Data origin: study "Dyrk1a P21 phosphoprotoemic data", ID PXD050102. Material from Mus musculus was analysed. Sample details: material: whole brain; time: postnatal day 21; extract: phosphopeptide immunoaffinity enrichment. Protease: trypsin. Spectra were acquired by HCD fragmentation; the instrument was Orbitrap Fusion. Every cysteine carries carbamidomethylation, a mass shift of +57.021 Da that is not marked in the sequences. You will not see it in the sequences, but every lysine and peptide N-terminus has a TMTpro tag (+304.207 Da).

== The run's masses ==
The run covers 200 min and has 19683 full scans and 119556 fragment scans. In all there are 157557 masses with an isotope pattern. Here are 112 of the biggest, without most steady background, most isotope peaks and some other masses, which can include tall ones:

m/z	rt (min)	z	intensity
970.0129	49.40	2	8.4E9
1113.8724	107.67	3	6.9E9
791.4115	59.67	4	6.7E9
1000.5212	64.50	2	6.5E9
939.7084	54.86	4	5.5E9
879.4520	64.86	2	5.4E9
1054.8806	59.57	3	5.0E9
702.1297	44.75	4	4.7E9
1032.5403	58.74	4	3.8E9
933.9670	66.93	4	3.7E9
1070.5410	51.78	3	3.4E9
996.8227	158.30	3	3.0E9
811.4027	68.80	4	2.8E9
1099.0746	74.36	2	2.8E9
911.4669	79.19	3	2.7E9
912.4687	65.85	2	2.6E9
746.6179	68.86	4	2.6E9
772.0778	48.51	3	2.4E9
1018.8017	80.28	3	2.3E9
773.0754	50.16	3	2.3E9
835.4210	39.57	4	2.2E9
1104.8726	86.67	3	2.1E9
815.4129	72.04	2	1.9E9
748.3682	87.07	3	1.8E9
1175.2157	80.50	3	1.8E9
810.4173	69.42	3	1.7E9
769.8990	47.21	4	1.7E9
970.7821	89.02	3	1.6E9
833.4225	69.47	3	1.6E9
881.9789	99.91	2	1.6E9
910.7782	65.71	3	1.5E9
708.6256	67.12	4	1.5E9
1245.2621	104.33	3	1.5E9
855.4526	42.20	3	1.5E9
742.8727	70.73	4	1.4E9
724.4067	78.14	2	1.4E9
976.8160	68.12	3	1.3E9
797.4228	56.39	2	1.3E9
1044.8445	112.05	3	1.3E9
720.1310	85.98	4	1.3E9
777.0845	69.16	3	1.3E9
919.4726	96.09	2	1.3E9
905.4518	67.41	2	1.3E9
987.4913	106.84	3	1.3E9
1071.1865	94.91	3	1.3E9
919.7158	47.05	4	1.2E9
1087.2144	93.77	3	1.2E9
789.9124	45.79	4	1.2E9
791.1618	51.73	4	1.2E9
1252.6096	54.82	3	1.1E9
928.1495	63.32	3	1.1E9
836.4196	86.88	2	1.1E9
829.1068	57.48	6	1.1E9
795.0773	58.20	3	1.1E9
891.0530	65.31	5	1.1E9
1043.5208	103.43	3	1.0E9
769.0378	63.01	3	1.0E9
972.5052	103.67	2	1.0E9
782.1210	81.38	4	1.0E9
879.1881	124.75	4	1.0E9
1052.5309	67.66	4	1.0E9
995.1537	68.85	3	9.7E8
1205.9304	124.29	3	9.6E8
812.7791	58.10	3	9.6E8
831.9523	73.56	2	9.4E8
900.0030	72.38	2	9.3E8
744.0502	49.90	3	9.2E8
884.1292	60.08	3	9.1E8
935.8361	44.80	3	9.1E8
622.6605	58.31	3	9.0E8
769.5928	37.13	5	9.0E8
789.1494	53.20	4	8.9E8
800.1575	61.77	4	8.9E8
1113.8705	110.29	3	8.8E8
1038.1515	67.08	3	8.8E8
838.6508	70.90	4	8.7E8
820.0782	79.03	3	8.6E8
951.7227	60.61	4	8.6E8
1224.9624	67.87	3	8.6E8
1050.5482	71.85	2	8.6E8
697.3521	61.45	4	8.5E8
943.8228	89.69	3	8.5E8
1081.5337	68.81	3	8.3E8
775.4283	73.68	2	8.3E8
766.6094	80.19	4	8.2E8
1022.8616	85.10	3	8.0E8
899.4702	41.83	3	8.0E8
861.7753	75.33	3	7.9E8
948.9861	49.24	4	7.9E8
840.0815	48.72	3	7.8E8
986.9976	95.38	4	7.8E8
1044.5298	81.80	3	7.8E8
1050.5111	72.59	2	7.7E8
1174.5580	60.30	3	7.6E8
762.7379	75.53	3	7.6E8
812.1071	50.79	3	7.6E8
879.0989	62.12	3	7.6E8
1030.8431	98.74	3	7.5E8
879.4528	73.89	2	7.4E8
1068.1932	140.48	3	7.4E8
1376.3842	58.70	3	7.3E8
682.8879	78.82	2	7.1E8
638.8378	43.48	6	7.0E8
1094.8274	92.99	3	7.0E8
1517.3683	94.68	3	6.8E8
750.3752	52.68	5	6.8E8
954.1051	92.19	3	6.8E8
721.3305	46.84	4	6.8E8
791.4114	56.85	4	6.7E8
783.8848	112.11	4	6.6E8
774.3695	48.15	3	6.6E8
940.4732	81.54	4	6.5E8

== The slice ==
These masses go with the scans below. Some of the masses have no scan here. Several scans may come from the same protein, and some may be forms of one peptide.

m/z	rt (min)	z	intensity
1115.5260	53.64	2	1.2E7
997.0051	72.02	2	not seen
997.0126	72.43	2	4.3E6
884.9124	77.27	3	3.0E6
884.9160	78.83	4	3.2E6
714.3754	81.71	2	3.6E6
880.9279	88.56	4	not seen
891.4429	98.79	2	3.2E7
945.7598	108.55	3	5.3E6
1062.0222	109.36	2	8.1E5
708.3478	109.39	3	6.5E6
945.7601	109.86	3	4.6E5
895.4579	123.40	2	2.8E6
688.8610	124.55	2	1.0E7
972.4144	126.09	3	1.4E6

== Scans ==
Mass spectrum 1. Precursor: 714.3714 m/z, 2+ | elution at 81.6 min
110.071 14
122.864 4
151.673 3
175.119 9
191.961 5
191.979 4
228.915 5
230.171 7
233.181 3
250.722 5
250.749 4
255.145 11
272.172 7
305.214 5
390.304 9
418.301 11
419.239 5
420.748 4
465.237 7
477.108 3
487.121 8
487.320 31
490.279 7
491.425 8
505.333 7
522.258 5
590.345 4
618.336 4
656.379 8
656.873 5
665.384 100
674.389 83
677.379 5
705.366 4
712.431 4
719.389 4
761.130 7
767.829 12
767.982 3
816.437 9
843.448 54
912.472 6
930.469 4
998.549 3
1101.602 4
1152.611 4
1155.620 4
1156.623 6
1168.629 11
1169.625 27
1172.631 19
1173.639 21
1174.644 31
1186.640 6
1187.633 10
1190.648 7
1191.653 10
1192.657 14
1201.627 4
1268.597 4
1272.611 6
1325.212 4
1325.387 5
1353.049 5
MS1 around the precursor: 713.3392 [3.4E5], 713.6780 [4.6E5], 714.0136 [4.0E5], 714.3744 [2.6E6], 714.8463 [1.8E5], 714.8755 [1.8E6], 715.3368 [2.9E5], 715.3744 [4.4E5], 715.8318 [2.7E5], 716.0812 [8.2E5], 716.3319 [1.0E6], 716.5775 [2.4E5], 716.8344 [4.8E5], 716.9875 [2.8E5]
Assigned peaks: 175.12 y1 +R, 272.17 y2 +P, 419.24 y3 +F, 490.28 y4 +A, 618.34 y5 +Q, 843.45 y7 +PQ, 418.30 b1 +L, 255.15 y2-NH3, 912.47 y8-H3PO4, 487.32 b2-H3PO4, 712.43 b4-H3PO4, 390.30 a1, 665.38 prec-H3PO4^2, 705.37 prec-H2O^2, 305.21 cleaved tag
Interpretation: LS(+79.97)PQQAFPR (confident, 99%)
Source protein: Brain-enriched guanylate kinase-associated protein (Begain, Q68EF6)

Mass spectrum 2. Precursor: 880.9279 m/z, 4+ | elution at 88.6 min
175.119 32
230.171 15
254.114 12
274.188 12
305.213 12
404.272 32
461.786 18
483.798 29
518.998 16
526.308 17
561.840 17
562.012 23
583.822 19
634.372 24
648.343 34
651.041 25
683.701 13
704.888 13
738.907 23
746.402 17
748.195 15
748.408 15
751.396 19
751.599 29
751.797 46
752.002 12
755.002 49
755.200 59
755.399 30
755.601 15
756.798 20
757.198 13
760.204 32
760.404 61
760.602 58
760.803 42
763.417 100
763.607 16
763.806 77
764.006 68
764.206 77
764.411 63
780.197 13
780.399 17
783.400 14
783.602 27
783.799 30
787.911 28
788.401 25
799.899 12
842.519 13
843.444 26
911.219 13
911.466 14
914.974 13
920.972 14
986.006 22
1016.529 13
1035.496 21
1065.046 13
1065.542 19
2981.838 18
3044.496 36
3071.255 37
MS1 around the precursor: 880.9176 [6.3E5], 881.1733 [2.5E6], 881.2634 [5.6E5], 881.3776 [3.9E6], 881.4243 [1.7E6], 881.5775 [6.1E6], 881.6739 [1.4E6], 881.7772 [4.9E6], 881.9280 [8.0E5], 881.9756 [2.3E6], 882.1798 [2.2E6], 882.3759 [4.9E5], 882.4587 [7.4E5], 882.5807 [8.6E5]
Assigned peaks: 175.12 y1 +R, 746.40 y6, 843.44 y7 +P, 634.37 b3 +ESL, 763.42 b4 +E, 738.91 y13-H3PO4^2, 986.01 y17-H3PO4^2, 1065.05 y19-H3PO4^2, 1016.53 b7-H2O, 305.21 cleaved tag, 1065.54 y19-H3PO4^2+i
Interpretation: ESLEPSSMEASPEMHPPTRLS(+79.97)PQQAFPR (leaning, 80%); or ESLEPSSMEASPEMHPPT(+79.97)RLSPQQAFPR (doubtful, 5%)
Source protein: Brain-enriched guanylate kinase-associated protein (Begain, Q68EF6)

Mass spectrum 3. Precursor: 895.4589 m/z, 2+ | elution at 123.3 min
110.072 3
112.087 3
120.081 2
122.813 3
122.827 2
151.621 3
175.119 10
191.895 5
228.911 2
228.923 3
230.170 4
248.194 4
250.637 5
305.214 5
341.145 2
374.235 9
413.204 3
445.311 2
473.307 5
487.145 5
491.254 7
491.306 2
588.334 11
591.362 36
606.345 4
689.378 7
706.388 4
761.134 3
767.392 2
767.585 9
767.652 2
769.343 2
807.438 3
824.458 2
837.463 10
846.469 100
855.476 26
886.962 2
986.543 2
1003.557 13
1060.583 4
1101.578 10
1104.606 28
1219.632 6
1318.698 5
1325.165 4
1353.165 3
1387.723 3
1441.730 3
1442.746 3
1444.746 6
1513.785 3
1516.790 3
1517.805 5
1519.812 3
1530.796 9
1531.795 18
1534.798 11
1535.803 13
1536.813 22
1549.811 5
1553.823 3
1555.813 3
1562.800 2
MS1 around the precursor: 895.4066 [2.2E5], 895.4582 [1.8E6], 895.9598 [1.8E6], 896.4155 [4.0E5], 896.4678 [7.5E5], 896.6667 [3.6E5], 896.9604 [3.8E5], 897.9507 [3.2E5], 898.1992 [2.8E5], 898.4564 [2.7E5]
Assigned peaks: 175.12 y1 +R, 591.36 y5, 706.39 y6 +D, 807.44 y7 +T, 1003.56 y9 +PV, 1104.61 y10 +T, 1219.63 y11 +D, 1318.70 y12 +V, 473.31 b2-H3PO4, 588.33 b3-H3PO4, 689.38 b4-H3PO4, 769.34 b4-H2O, 986.54 b7-H3PO4, 1101.58 b8-H3PO4, 1517.81 b12-H3PO4, 846.47 prec-H3PO4^2, 413.20 internal VDTP, 112.09 immonium R-NH3, 120.08 immonium F, 305.21 cleaved tag
Interpretation: S(+79.97)VDTPVTDVGFLR (confident, 99%)
Source protein: Brain-enriched guanylate kinase-associated protein (Begain, Q68EF6)

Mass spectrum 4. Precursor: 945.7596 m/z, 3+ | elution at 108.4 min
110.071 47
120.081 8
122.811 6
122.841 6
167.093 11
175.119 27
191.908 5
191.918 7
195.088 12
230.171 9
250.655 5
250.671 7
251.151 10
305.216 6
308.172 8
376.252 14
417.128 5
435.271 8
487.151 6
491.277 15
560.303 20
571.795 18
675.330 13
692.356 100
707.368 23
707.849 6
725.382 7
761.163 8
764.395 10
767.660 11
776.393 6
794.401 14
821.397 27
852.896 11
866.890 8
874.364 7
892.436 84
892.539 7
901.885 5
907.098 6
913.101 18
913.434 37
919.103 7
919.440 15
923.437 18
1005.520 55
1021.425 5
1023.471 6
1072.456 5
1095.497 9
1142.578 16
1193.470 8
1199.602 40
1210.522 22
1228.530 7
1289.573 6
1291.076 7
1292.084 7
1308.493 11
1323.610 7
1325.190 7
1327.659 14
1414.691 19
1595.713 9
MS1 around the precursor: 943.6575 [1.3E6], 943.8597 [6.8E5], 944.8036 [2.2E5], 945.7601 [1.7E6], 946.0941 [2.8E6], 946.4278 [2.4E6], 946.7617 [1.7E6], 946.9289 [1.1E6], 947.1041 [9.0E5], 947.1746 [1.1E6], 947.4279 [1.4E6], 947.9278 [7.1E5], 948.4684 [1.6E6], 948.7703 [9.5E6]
Assigned peaks: 175.12 y1 +R, 435.27 y3 +FL, 692.36 y5 +PC, 821.40 y6 +E, 892.44 y7 +A, 1005.52 y8 +L, 1142.58 y9 +H, 571.80 y9^2, 1199.60 y10 +G, 1327.66 y11 +Q, 1414.69 y12 +S, 707.85 y12^2, 764.40 y13^2 +L, 376.25 b1 +A, 491.28 b2 +D, 1021.43 b6, 1193.47 b8 +GD, 1308.49 b9 +D, 1072.46 b17^2, 675.33 y5-NH3, 560.30 b3-H3PO4, 707.37 b4-H3PO4, 794.40 b5-H3PO4, 874.36 b5-H2O, 923.44 b6-H3PO4, 1095.50 b8-H3PO4, 1210.52 b9-H3PO4, 1323.61 b10-H3PO4, 1595.71 b13-H3PO4, 866.89 b14-H3PO4^2, 1023.47 b17-H3PO4^2, 913.10 prec-H3PO4^3, 167.09 internal GH-CO, 195.09 internal GH, 251.15 internal HL, 308.17 internal GHL, 417.13 internal EGDD, 110.07 immonium H, 120.08 immonium F, 305.22 cleaved tag, 913.43 prec-H3PO4^3+i
Interpretation: ADS(+79.97)FSEGDDLSQGHLAEPCFLR (leaning, 65%); or ADSFS(+79.97)EGDDLSQGHLAEPCFLR (doubtful, 30%)
Source protein: Brain-enriched guanylate kinase-associated protein (Begain, Q68EF6)

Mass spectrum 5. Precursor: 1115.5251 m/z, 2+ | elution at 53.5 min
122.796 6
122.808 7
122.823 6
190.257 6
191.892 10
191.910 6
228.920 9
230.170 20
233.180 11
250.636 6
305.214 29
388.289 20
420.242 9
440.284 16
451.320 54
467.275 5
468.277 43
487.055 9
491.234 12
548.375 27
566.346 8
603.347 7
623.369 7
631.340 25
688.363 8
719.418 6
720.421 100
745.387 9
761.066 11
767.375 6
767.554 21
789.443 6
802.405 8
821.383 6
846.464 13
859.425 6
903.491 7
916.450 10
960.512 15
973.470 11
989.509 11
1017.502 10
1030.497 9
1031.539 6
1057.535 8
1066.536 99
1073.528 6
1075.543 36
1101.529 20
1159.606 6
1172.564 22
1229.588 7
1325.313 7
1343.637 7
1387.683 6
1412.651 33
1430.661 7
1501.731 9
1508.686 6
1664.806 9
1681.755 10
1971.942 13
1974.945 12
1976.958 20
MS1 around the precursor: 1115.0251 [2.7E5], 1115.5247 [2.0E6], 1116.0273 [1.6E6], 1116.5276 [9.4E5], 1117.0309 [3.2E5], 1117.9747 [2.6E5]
Assigned peaks: 451.32 y1 +K, 566.35 y2 +D, 623.37 y3 +G, 720.42 y4 +P, 468.28 b1 +Y, 631.34 b2 +Y, 688.36 b3 +G, 745.39 b4 +G, 802.41 b5 +G, 859.43 b6 +G, 916.45 b7 +G, 973.47 b8 +G, 1030.50 b9 +G, 1101.53 b10 +A, 1172.56 b11 +A, 1229.59 b12 +G, 1343.64 b14 +GG, 789.44 y5-H3PO4, 846.46 y6-H3PO4, 903.49 y7-H3PO4, 960.51 y8-H3PO4, 1031.54 y9-H3PO4, 1159.61 y11-H3PO4, 1387.68 y15-H3PO4, 1501.73 y17-H3PO4, 1664.81 y18-H3PO4, 1412.65 b15-H3PO4, 1681.76 b18-H3PO4, 440.28 a1, 603.35 a2, 1073.53 a10, 1066.54 prec-H3PO4^2, 305.21 cleaved tag
Interpretation: YYGGGGGGGAAGGGS(+79.97)PGDK (confident, 99%)
Source protein: Brain-enriched guanylate kinase-associated protein (Begain, Q68EF6)

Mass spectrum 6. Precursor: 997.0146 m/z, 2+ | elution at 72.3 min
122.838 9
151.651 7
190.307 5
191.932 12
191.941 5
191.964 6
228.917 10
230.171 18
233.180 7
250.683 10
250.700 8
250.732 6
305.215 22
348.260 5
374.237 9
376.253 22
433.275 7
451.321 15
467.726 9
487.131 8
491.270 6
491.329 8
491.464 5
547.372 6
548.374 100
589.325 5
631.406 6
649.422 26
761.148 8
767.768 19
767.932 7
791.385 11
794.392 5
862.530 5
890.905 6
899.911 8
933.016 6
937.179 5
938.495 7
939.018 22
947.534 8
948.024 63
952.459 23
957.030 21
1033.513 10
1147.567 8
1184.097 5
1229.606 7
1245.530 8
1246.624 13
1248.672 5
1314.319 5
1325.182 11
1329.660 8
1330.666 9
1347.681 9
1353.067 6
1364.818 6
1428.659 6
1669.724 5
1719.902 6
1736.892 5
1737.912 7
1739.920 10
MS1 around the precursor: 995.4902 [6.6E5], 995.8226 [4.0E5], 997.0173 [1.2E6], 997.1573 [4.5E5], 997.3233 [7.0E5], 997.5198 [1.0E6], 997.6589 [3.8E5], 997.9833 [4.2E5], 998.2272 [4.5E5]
Assigned peaks: 451.32 y1 +K, 548.37 y2 +P, 649.42 y3 +T, 862.53 y5 +NV, 376.25 b1 +A, 433.28 b2 +G, 1245.53 b9, 631.41 y3-H2O, 589.33 b4-H3PO4, 791.39 b6-H3PO4, 1033.51 b8-H3PO4, 1147.57 b9-H3PO4, 1246.62 b10-H3PO4, 1347.68 b11-H3PO4, 348.26 a1, 948.02 prec-H3PO4^2, 305.22 cleaved tag
Interpretation: AGSS(+79.97)SDLENVTPK (tentative, 40%); or AGSSS(+79.97)DLENVTPK (doubtful, 35%); or AGS(+79.97)SSDLENVTPK (doubtful, 20%)
Source protein: Synaptotagmin-4 (Syt4, P40749)

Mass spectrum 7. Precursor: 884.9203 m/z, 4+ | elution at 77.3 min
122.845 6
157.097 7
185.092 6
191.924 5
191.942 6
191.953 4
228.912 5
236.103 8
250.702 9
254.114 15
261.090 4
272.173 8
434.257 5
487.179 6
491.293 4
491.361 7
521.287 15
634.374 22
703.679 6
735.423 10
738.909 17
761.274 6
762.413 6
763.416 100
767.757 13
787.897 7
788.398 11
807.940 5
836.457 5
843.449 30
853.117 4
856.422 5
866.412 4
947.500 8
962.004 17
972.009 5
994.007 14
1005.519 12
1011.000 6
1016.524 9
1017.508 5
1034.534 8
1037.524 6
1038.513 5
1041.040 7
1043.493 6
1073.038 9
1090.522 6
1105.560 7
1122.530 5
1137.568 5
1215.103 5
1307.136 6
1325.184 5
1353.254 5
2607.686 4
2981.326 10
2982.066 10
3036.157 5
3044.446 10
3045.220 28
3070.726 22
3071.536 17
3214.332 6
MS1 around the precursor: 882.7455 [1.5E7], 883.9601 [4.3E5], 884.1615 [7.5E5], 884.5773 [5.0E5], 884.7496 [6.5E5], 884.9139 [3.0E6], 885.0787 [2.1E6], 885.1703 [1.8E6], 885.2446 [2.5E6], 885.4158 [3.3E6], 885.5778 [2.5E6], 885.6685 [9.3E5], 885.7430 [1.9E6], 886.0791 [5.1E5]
Assigned peaks: 272.17 y2 +PR, 843.45 y7, 787.90 y13^2, 856.42 y14^2 +H, 434.26 b1 +E, 521.29 b2 +S, 634.37 b3 +L, 763.42 b4 +E, 947.50 b6 +PS, 1034.53 b7 +S, 738.91 y13-H3PO4^2, 994.01 y17-H3PO4^2, 1037.52 y18-H3PO4^2, 1073.04 y19-H3PO4^2, 1137.57 y20-H3PO4^2, 1016.52 b7-H2O, 735.42 a4, 157.10 internal PS-CO, 185.09 internal PS, 261.09 internal ME, 788.40 y13^2+i
Interpretation: ESLEPSSMEASPEM(+15.99)HPPT(+79.97)RLSPQQAFPR (confident, 99%)
Source protein: Brain-enriched guanylate kinase-associated protein (Begain, Q68EF6)

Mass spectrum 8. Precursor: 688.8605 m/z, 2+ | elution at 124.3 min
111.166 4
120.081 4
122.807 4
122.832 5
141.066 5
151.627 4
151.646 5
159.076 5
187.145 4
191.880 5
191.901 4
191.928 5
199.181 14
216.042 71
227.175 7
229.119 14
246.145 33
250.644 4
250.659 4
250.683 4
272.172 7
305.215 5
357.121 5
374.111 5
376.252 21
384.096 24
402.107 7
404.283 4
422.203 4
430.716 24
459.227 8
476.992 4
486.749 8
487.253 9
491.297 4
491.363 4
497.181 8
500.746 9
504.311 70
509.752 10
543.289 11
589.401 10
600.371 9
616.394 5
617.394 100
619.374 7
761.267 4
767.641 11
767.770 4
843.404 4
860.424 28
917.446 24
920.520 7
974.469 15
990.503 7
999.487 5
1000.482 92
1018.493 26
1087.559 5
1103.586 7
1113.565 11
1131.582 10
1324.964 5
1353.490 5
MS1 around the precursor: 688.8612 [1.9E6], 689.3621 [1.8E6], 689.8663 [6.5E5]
Assigned peaks: 246.15 y2 +LN, 376.25 b1 +A, 504.31 b2 +Q, 617.39 b3 +L, 860.42 b4 +Y(+79.97), 917.45 b5 +G, 1018.49 b6 +T, 1131.58 b7 +L, 229.12 y2-NH3, 600.37 b3-NH3, 843.40 b4-NH3, 1000.48 b6-H2O, 1113.57 b7-H2O, 589.40 a3, 990.50 a6, 1103.59 a7, 141.07 internal GT-H2O, 159.08 internal GT, 199.18 internal LL-CO, 227.18 internal LL, 357.12 internal LY(+79.97), 384.10 internal Y(+79.97)GT-H2O, 402.11 internal Y(+79.97)GT, 216.04 immonium Y(ph), 305.22 cleaved tag
Interpretation: AQLY(+79.97)GTLLN (confident, 99%)
Source protein: Brain-enriched guanylate kinase-associated protein (Begain, Q68EF6)

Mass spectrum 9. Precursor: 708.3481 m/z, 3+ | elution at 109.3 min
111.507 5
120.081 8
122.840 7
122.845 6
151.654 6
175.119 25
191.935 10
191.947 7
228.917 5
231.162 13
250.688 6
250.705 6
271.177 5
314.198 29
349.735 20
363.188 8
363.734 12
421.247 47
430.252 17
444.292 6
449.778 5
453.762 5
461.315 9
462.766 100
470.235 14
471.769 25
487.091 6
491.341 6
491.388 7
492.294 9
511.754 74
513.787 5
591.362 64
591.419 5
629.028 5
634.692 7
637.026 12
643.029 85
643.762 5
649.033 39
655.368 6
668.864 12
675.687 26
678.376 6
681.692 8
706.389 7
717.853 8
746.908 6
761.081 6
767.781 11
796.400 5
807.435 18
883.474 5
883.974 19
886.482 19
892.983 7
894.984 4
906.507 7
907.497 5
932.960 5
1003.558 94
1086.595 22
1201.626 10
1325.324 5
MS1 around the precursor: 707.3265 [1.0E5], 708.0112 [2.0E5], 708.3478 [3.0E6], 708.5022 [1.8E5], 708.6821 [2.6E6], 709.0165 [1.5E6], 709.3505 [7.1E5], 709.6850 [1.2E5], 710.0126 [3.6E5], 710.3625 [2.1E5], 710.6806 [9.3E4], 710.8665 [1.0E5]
Against scan 3, this peptide measures about 333.12 Da heavier. Recurring here: scan 3's y1, y5, y6, y7 and y9.
Assigned peaks: 175.12 y1 +R, 492.29 y4 +GFL, 591.36 y5 +V, 706.39 y6 +D, 807.44 y7 +T, 906.51 y8 +V, 1003.56 y9 +P, 461.32 b1 +R, 231.16 b1^2, 363.19 b3^2 +PS(+79.97), 470.24 b5^2 +VD, 271.18 y2-NH3, 1086.60 y10-H3PO4, 1201.63 y11-H3PO4, 314.20 b3-H3PO4^2, 363.73 b4-H3PO4^2, 421.25 b5-H3PO4^2, 511.75 b6-H3PO4^2, 717.85 b10-H3PO4^2, 675.69 prec-H3PO4^3, 120.08 immonium F
Interpretation: RPS(+79.97)VDT(+79.97)PVTDVGFLR (confident, 99%)
Source protein: Brain-enriched guanylate kinase-associated protein (Begain, Q68EF6)

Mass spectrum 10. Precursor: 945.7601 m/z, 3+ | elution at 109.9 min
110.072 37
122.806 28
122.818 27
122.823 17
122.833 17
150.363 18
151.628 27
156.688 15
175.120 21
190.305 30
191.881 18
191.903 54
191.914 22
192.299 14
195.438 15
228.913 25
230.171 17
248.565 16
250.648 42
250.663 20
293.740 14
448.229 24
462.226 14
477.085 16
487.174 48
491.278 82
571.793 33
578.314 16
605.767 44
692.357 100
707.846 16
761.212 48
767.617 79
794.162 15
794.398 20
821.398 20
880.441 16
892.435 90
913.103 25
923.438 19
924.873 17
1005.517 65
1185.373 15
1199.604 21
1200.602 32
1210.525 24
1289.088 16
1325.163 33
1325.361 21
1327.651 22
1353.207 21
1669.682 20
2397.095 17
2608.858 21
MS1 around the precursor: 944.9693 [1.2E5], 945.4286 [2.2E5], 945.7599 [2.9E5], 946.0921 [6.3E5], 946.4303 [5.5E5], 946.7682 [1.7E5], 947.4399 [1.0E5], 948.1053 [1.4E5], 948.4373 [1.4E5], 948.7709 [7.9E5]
Assigned peaks: 175.12 y1 +R, 692.36 y5, 821.40 y6 +E, 892.44 y7 +A, 1005.52 y8 +L, 571.79 y9^2 +H, 1199.60 y10 +G, 1327.65 y11 +Q, 707.85 y12^2 +S, 491.28 b2 +AD, 578.31 b3 +S, 794.40 b5-H3PO4, 923.44 b6-H3PO4, 1210.53 b9-H3PO4, 913.10 prec-H3PO4^3, 110.07 immonium H, 1200.60 y10+i
Interpretation: ADSFS(+79.97)EGDDLSQGHLAEPCFLR (confident, 98%)
Source protein: Brain-enriched guanylate kinase-associated protein (Begain, Q68EF6)

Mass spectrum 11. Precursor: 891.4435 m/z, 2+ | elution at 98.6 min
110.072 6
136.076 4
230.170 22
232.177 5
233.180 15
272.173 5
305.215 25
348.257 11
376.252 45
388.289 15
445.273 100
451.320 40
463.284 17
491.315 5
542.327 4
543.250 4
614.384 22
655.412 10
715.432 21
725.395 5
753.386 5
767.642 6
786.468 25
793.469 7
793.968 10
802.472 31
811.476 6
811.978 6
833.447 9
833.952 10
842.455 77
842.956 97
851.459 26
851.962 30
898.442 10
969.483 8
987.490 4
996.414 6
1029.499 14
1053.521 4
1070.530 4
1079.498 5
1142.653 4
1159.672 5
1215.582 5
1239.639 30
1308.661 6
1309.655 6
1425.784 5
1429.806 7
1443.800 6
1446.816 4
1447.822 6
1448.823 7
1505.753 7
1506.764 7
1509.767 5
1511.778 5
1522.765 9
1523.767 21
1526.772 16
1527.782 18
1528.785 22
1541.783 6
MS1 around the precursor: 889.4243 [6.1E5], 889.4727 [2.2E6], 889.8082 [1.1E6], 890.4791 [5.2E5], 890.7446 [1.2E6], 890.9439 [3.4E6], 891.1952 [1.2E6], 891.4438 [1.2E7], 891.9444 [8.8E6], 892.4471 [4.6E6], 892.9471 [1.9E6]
Assigned peaks: 451.32 y1 +K, 614.38 y2 +Y, 715.43 y3 +T, 786.47 y4 +A, 1029.50 y5 +Y(+79.97), 1239.64 y7 +PL, 376.25 b1 +A, 543.25 b2 +S(+79.97), 753.39 b4 +PL, 996.41 b5 +Y(+79.97), 1308.66 y8-H3PO4, 445.27 b2-H3PO4, 542.33 b3-H3PO4, 655.41 b4-H3PO4, 898.44 b5-H3PO4, 969.48 b6-H3PO4, 1070.53 b7-H3PO4, 348.26 a1, 725.40 a4, 842.46 prec-H3PO4^2, 136.08 immonium Y, 305.22 cleaved tag, 842.96 prec-H3PO4^2+i, 1309.66 y8-H3PO4+i
Interpretation: AS(+79.97)PLY(+79.97)ATYK (confident, 99%)
Source protein: Brain-enriched guanylate kinase-associated protein (Begain, Q68EF6)

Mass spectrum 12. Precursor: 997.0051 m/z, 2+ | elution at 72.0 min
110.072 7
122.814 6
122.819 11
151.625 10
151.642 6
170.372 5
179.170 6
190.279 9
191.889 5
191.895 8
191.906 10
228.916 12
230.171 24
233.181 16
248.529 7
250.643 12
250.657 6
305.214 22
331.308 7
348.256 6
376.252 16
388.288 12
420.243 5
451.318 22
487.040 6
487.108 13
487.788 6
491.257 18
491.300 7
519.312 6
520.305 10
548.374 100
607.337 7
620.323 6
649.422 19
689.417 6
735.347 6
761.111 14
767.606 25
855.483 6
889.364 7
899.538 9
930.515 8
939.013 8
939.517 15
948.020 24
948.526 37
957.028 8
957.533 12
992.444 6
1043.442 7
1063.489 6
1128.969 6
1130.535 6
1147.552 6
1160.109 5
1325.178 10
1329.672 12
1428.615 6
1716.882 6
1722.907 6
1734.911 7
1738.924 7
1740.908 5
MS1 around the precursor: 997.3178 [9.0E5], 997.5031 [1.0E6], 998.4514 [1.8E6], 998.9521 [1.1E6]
Assigned peaks: 451.32 y1 +K, 548.37 y2 +P, 649.42 y3 +T, 376.25 b1 +A, 520.31 b3 +GS, 607.34 b4 +S, 889.36 b6 +S(+79.97)D, 1147.55 b9-H3PO4, 1428.62 b11-NH3, 348.26 a1, 948.02 prec-H3PO4^2, 305.21 cleaved tag, 948.53 prec-H3PO4^2+i
Interpretation: AGSSS(+79.97)DLENVTPK (fairly confident, 95%); or AGSS(+79.97)SDLENVTPK (doubtful, 5%)
Source protein: Synaptotagmin-4 (Syt4, P40749)

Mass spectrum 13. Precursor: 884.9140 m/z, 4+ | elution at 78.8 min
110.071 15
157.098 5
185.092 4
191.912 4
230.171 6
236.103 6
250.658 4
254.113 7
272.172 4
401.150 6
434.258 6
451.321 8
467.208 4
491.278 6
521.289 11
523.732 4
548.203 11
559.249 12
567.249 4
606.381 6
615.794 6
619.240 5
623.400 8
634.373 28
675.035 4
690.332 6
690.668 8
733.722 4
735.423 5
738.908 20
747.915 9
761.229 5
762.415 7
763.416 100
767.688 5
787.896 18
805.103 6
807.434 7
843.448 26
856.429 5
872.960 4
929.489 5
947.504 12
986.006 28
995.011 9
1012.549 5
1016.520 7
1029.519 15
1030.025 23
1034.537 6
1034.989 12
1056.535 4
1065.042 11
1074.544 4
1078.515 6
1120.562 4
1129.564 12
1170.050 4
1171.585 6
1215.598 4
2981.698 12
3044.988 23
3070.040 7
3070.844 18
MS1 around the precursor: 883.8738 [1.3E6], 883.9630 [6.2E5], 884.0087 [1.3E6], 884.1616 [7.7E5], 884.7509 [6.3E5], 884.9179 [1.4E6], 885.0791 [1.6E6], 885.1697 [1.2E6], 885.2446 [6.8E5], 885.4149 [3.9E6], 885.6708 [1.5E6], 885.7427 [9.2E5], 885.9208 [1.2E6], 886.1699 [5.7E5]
Same precursor as scan 7. A modification may sit on another residue here, which would move the fragments between the two sites. Recurring here: that scan's b3, b4, b6, b7, y2, y7, y13^2 and y14^2.
Assigned peaks: 272.17 y2 +PR, 843.45 y7, 787.90 y13^2, 856.43 y14^2 +H, 1034.99 y17^2 +PEM, 690.33 y17^3, 1078.52 y18^2 +S, 434.26 b1 +E, 521.29 b2 +S, 634.37 b3 +L, 763.42 b4 +E, 947.50 b6 +PS, 1034.54 b7 +S, 738.91 y13-H3PO4^2, 807.43 y14-H3PO4^2, 872.96 y15-H3PO4^2, 986.01 y17-H3PO4^2, 1029.52 y18-H3PO4^2, 1065.04 y19-H3PO4^2, 1129.56 y20-H3PO4^2, 1170.05 y20-NH3^2, 929.49 b6-H2O, 1016.52 b7-H2O, 606.38 a3, 735.42 a4, 157.10 internal PS-CO, 185.09 internal PS, 548.20 internal PSSM(+15.99)E, 619.24 internal PSSM(+15.99)EA, 110.07 immonium H, 690.67 y17^3+i, 1030.03 y18-H3PO4^2+i
Interpretation: ESLEPSSM(+15.99)EASPEMHPPTRLS(+79.97)PQQAFPR (fairly confident, 90%); or ESLEPSSM(+15.99)EASPEMHPPT(+79.97)RLSPQQAFPR (doubtful, 5%)
Source protein: Brain-enriched guanylate kinase-associated protein (Begain, Q68EF6)

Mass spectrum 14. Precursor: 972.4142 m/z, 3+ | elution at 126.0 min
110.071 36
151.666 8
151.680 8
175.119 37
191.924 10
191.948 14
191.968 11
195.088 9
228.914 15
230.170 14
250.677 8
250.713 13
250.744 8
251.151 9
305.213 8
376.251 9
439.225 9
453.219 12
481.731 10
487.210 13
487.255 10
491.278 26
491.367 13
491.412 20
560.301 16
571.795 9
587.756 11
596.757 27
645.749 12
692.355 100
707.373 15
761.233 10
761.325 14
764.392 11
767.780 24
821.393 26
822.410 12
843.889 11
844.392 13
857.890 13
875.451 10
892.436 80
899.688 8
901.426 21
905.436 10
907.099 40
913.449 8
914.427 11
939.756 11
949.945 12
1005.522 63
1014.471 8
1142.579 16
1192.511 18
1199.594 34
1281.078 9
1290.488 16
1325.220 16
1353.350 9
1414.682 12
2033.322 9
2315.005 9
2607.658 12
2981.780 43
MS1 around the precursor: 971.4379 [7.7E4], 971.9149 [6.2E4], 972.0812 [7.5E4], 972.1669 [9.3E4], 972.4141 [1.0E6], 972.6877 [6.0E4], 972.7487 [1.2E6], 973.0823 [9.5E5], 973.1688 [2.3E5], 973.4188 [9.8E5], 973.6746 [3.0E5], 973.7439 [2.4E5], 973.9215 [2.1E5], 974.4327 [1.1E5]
Compared with scan 10, the neutral mass is about 79.96 Da heavier. The peaks in common include scan 10's b2, y1, y5, y6, y7, y8, y9^2 and y10.
Assigned peaks: 175.12 y1 +R, 692.36 y5, 821.39 y6 +E, 892.44 y7 +A, 1005.52 y8 +L, 1142.58 y9 +H, 571.80 y9^2, 1199.59 y10 +G, 1414.68 y12 +SQ, 764.39 y13^2 +L, 376.25 b1 +A, 491.28 b2 +D, 560.30 b3-H3PO4, 707.37 b4-H3PO4, 1290.49 b9-H3PO4, 939.76 prec-H3PO4^3, 195.09 internal GH, 251.15 internal HL, 110.07 immonium H, 305.21 cleaved tag
Interpretation: ADS(+79.97)FS(+79.97)EGDDLSQGHLAEPCFLR (confident, 99%)
Source protein: Brain-enriched guanylate kinase-associated protein (Begain, Q68EF6)

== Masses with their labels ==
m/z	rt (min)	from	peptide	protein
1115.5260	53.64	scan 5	YYGGGGGGGAAGGGS(+79.97)PGDK	Begain
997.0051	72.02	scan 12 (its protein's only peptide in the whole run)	AGSSS(+79.97)DLENVTPK (site uncertain)	Syt4 (rests on one peptide)
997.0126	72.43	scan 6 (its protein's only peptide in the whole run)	AGSS(+79.97)SDLENVTPK (site uncertain)	Syt4 (rests on one peptide)
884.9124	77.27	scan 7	ESLEPSSMEASPEM(+15.99)HPPT(+79.97)RLSPQQAFPR	Begain
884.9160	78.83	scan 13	ESLEPSSM(+15.99)EASPEMHPPTRLS(+79.97)PQQAFPR (site uncertain)	Begain
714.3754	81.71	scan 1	LS(+79.97)PQQAFPR	Begain
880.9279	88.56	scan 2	ESLEPSSMEASPEMHPPTRLS(+79.97)PQQAFPR (site uncertain)	Begain
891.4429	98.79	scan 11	AS(+79.97)PLY(+79.97)ATYK	Begain
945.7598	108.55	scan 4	ADS(+79.97)FSEGDDLSQGHLAEPCFLR (site uncertain)	Begain
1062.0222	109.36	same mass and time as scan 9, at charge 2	RPS(+79.97)VDT(+79.97)PVTDVGFLR	Begain
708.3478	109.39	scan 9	RPS(+79.97)VDT(+79.97)PVTDVGFLR	Begain
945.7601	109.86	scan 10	ADSFS(+79.97)EGDDLSQGHLAEPCFLR	Begain
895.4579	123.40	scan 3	S(+79.97)VDTPVTDVGFLR	Begain
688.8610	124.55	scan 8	AQLY(+79.97)GTLLN	Begain
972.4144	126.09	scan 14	ADS(+79.97)FS(+79.97)EGDDLSQGHLAEPCFLR	Begain

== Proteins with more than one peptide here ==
- Scans 1, 2, 3, 4, 5, 7, 8, 9, 10, 11, 13 and 14: 8 peptides of Brain-enriched guanylate kinase-associated protein (Begain, Q68EF6). These scans cover residues 244-258, 449-467, 472-502, 550-577 and 592-600 of its 600 residues.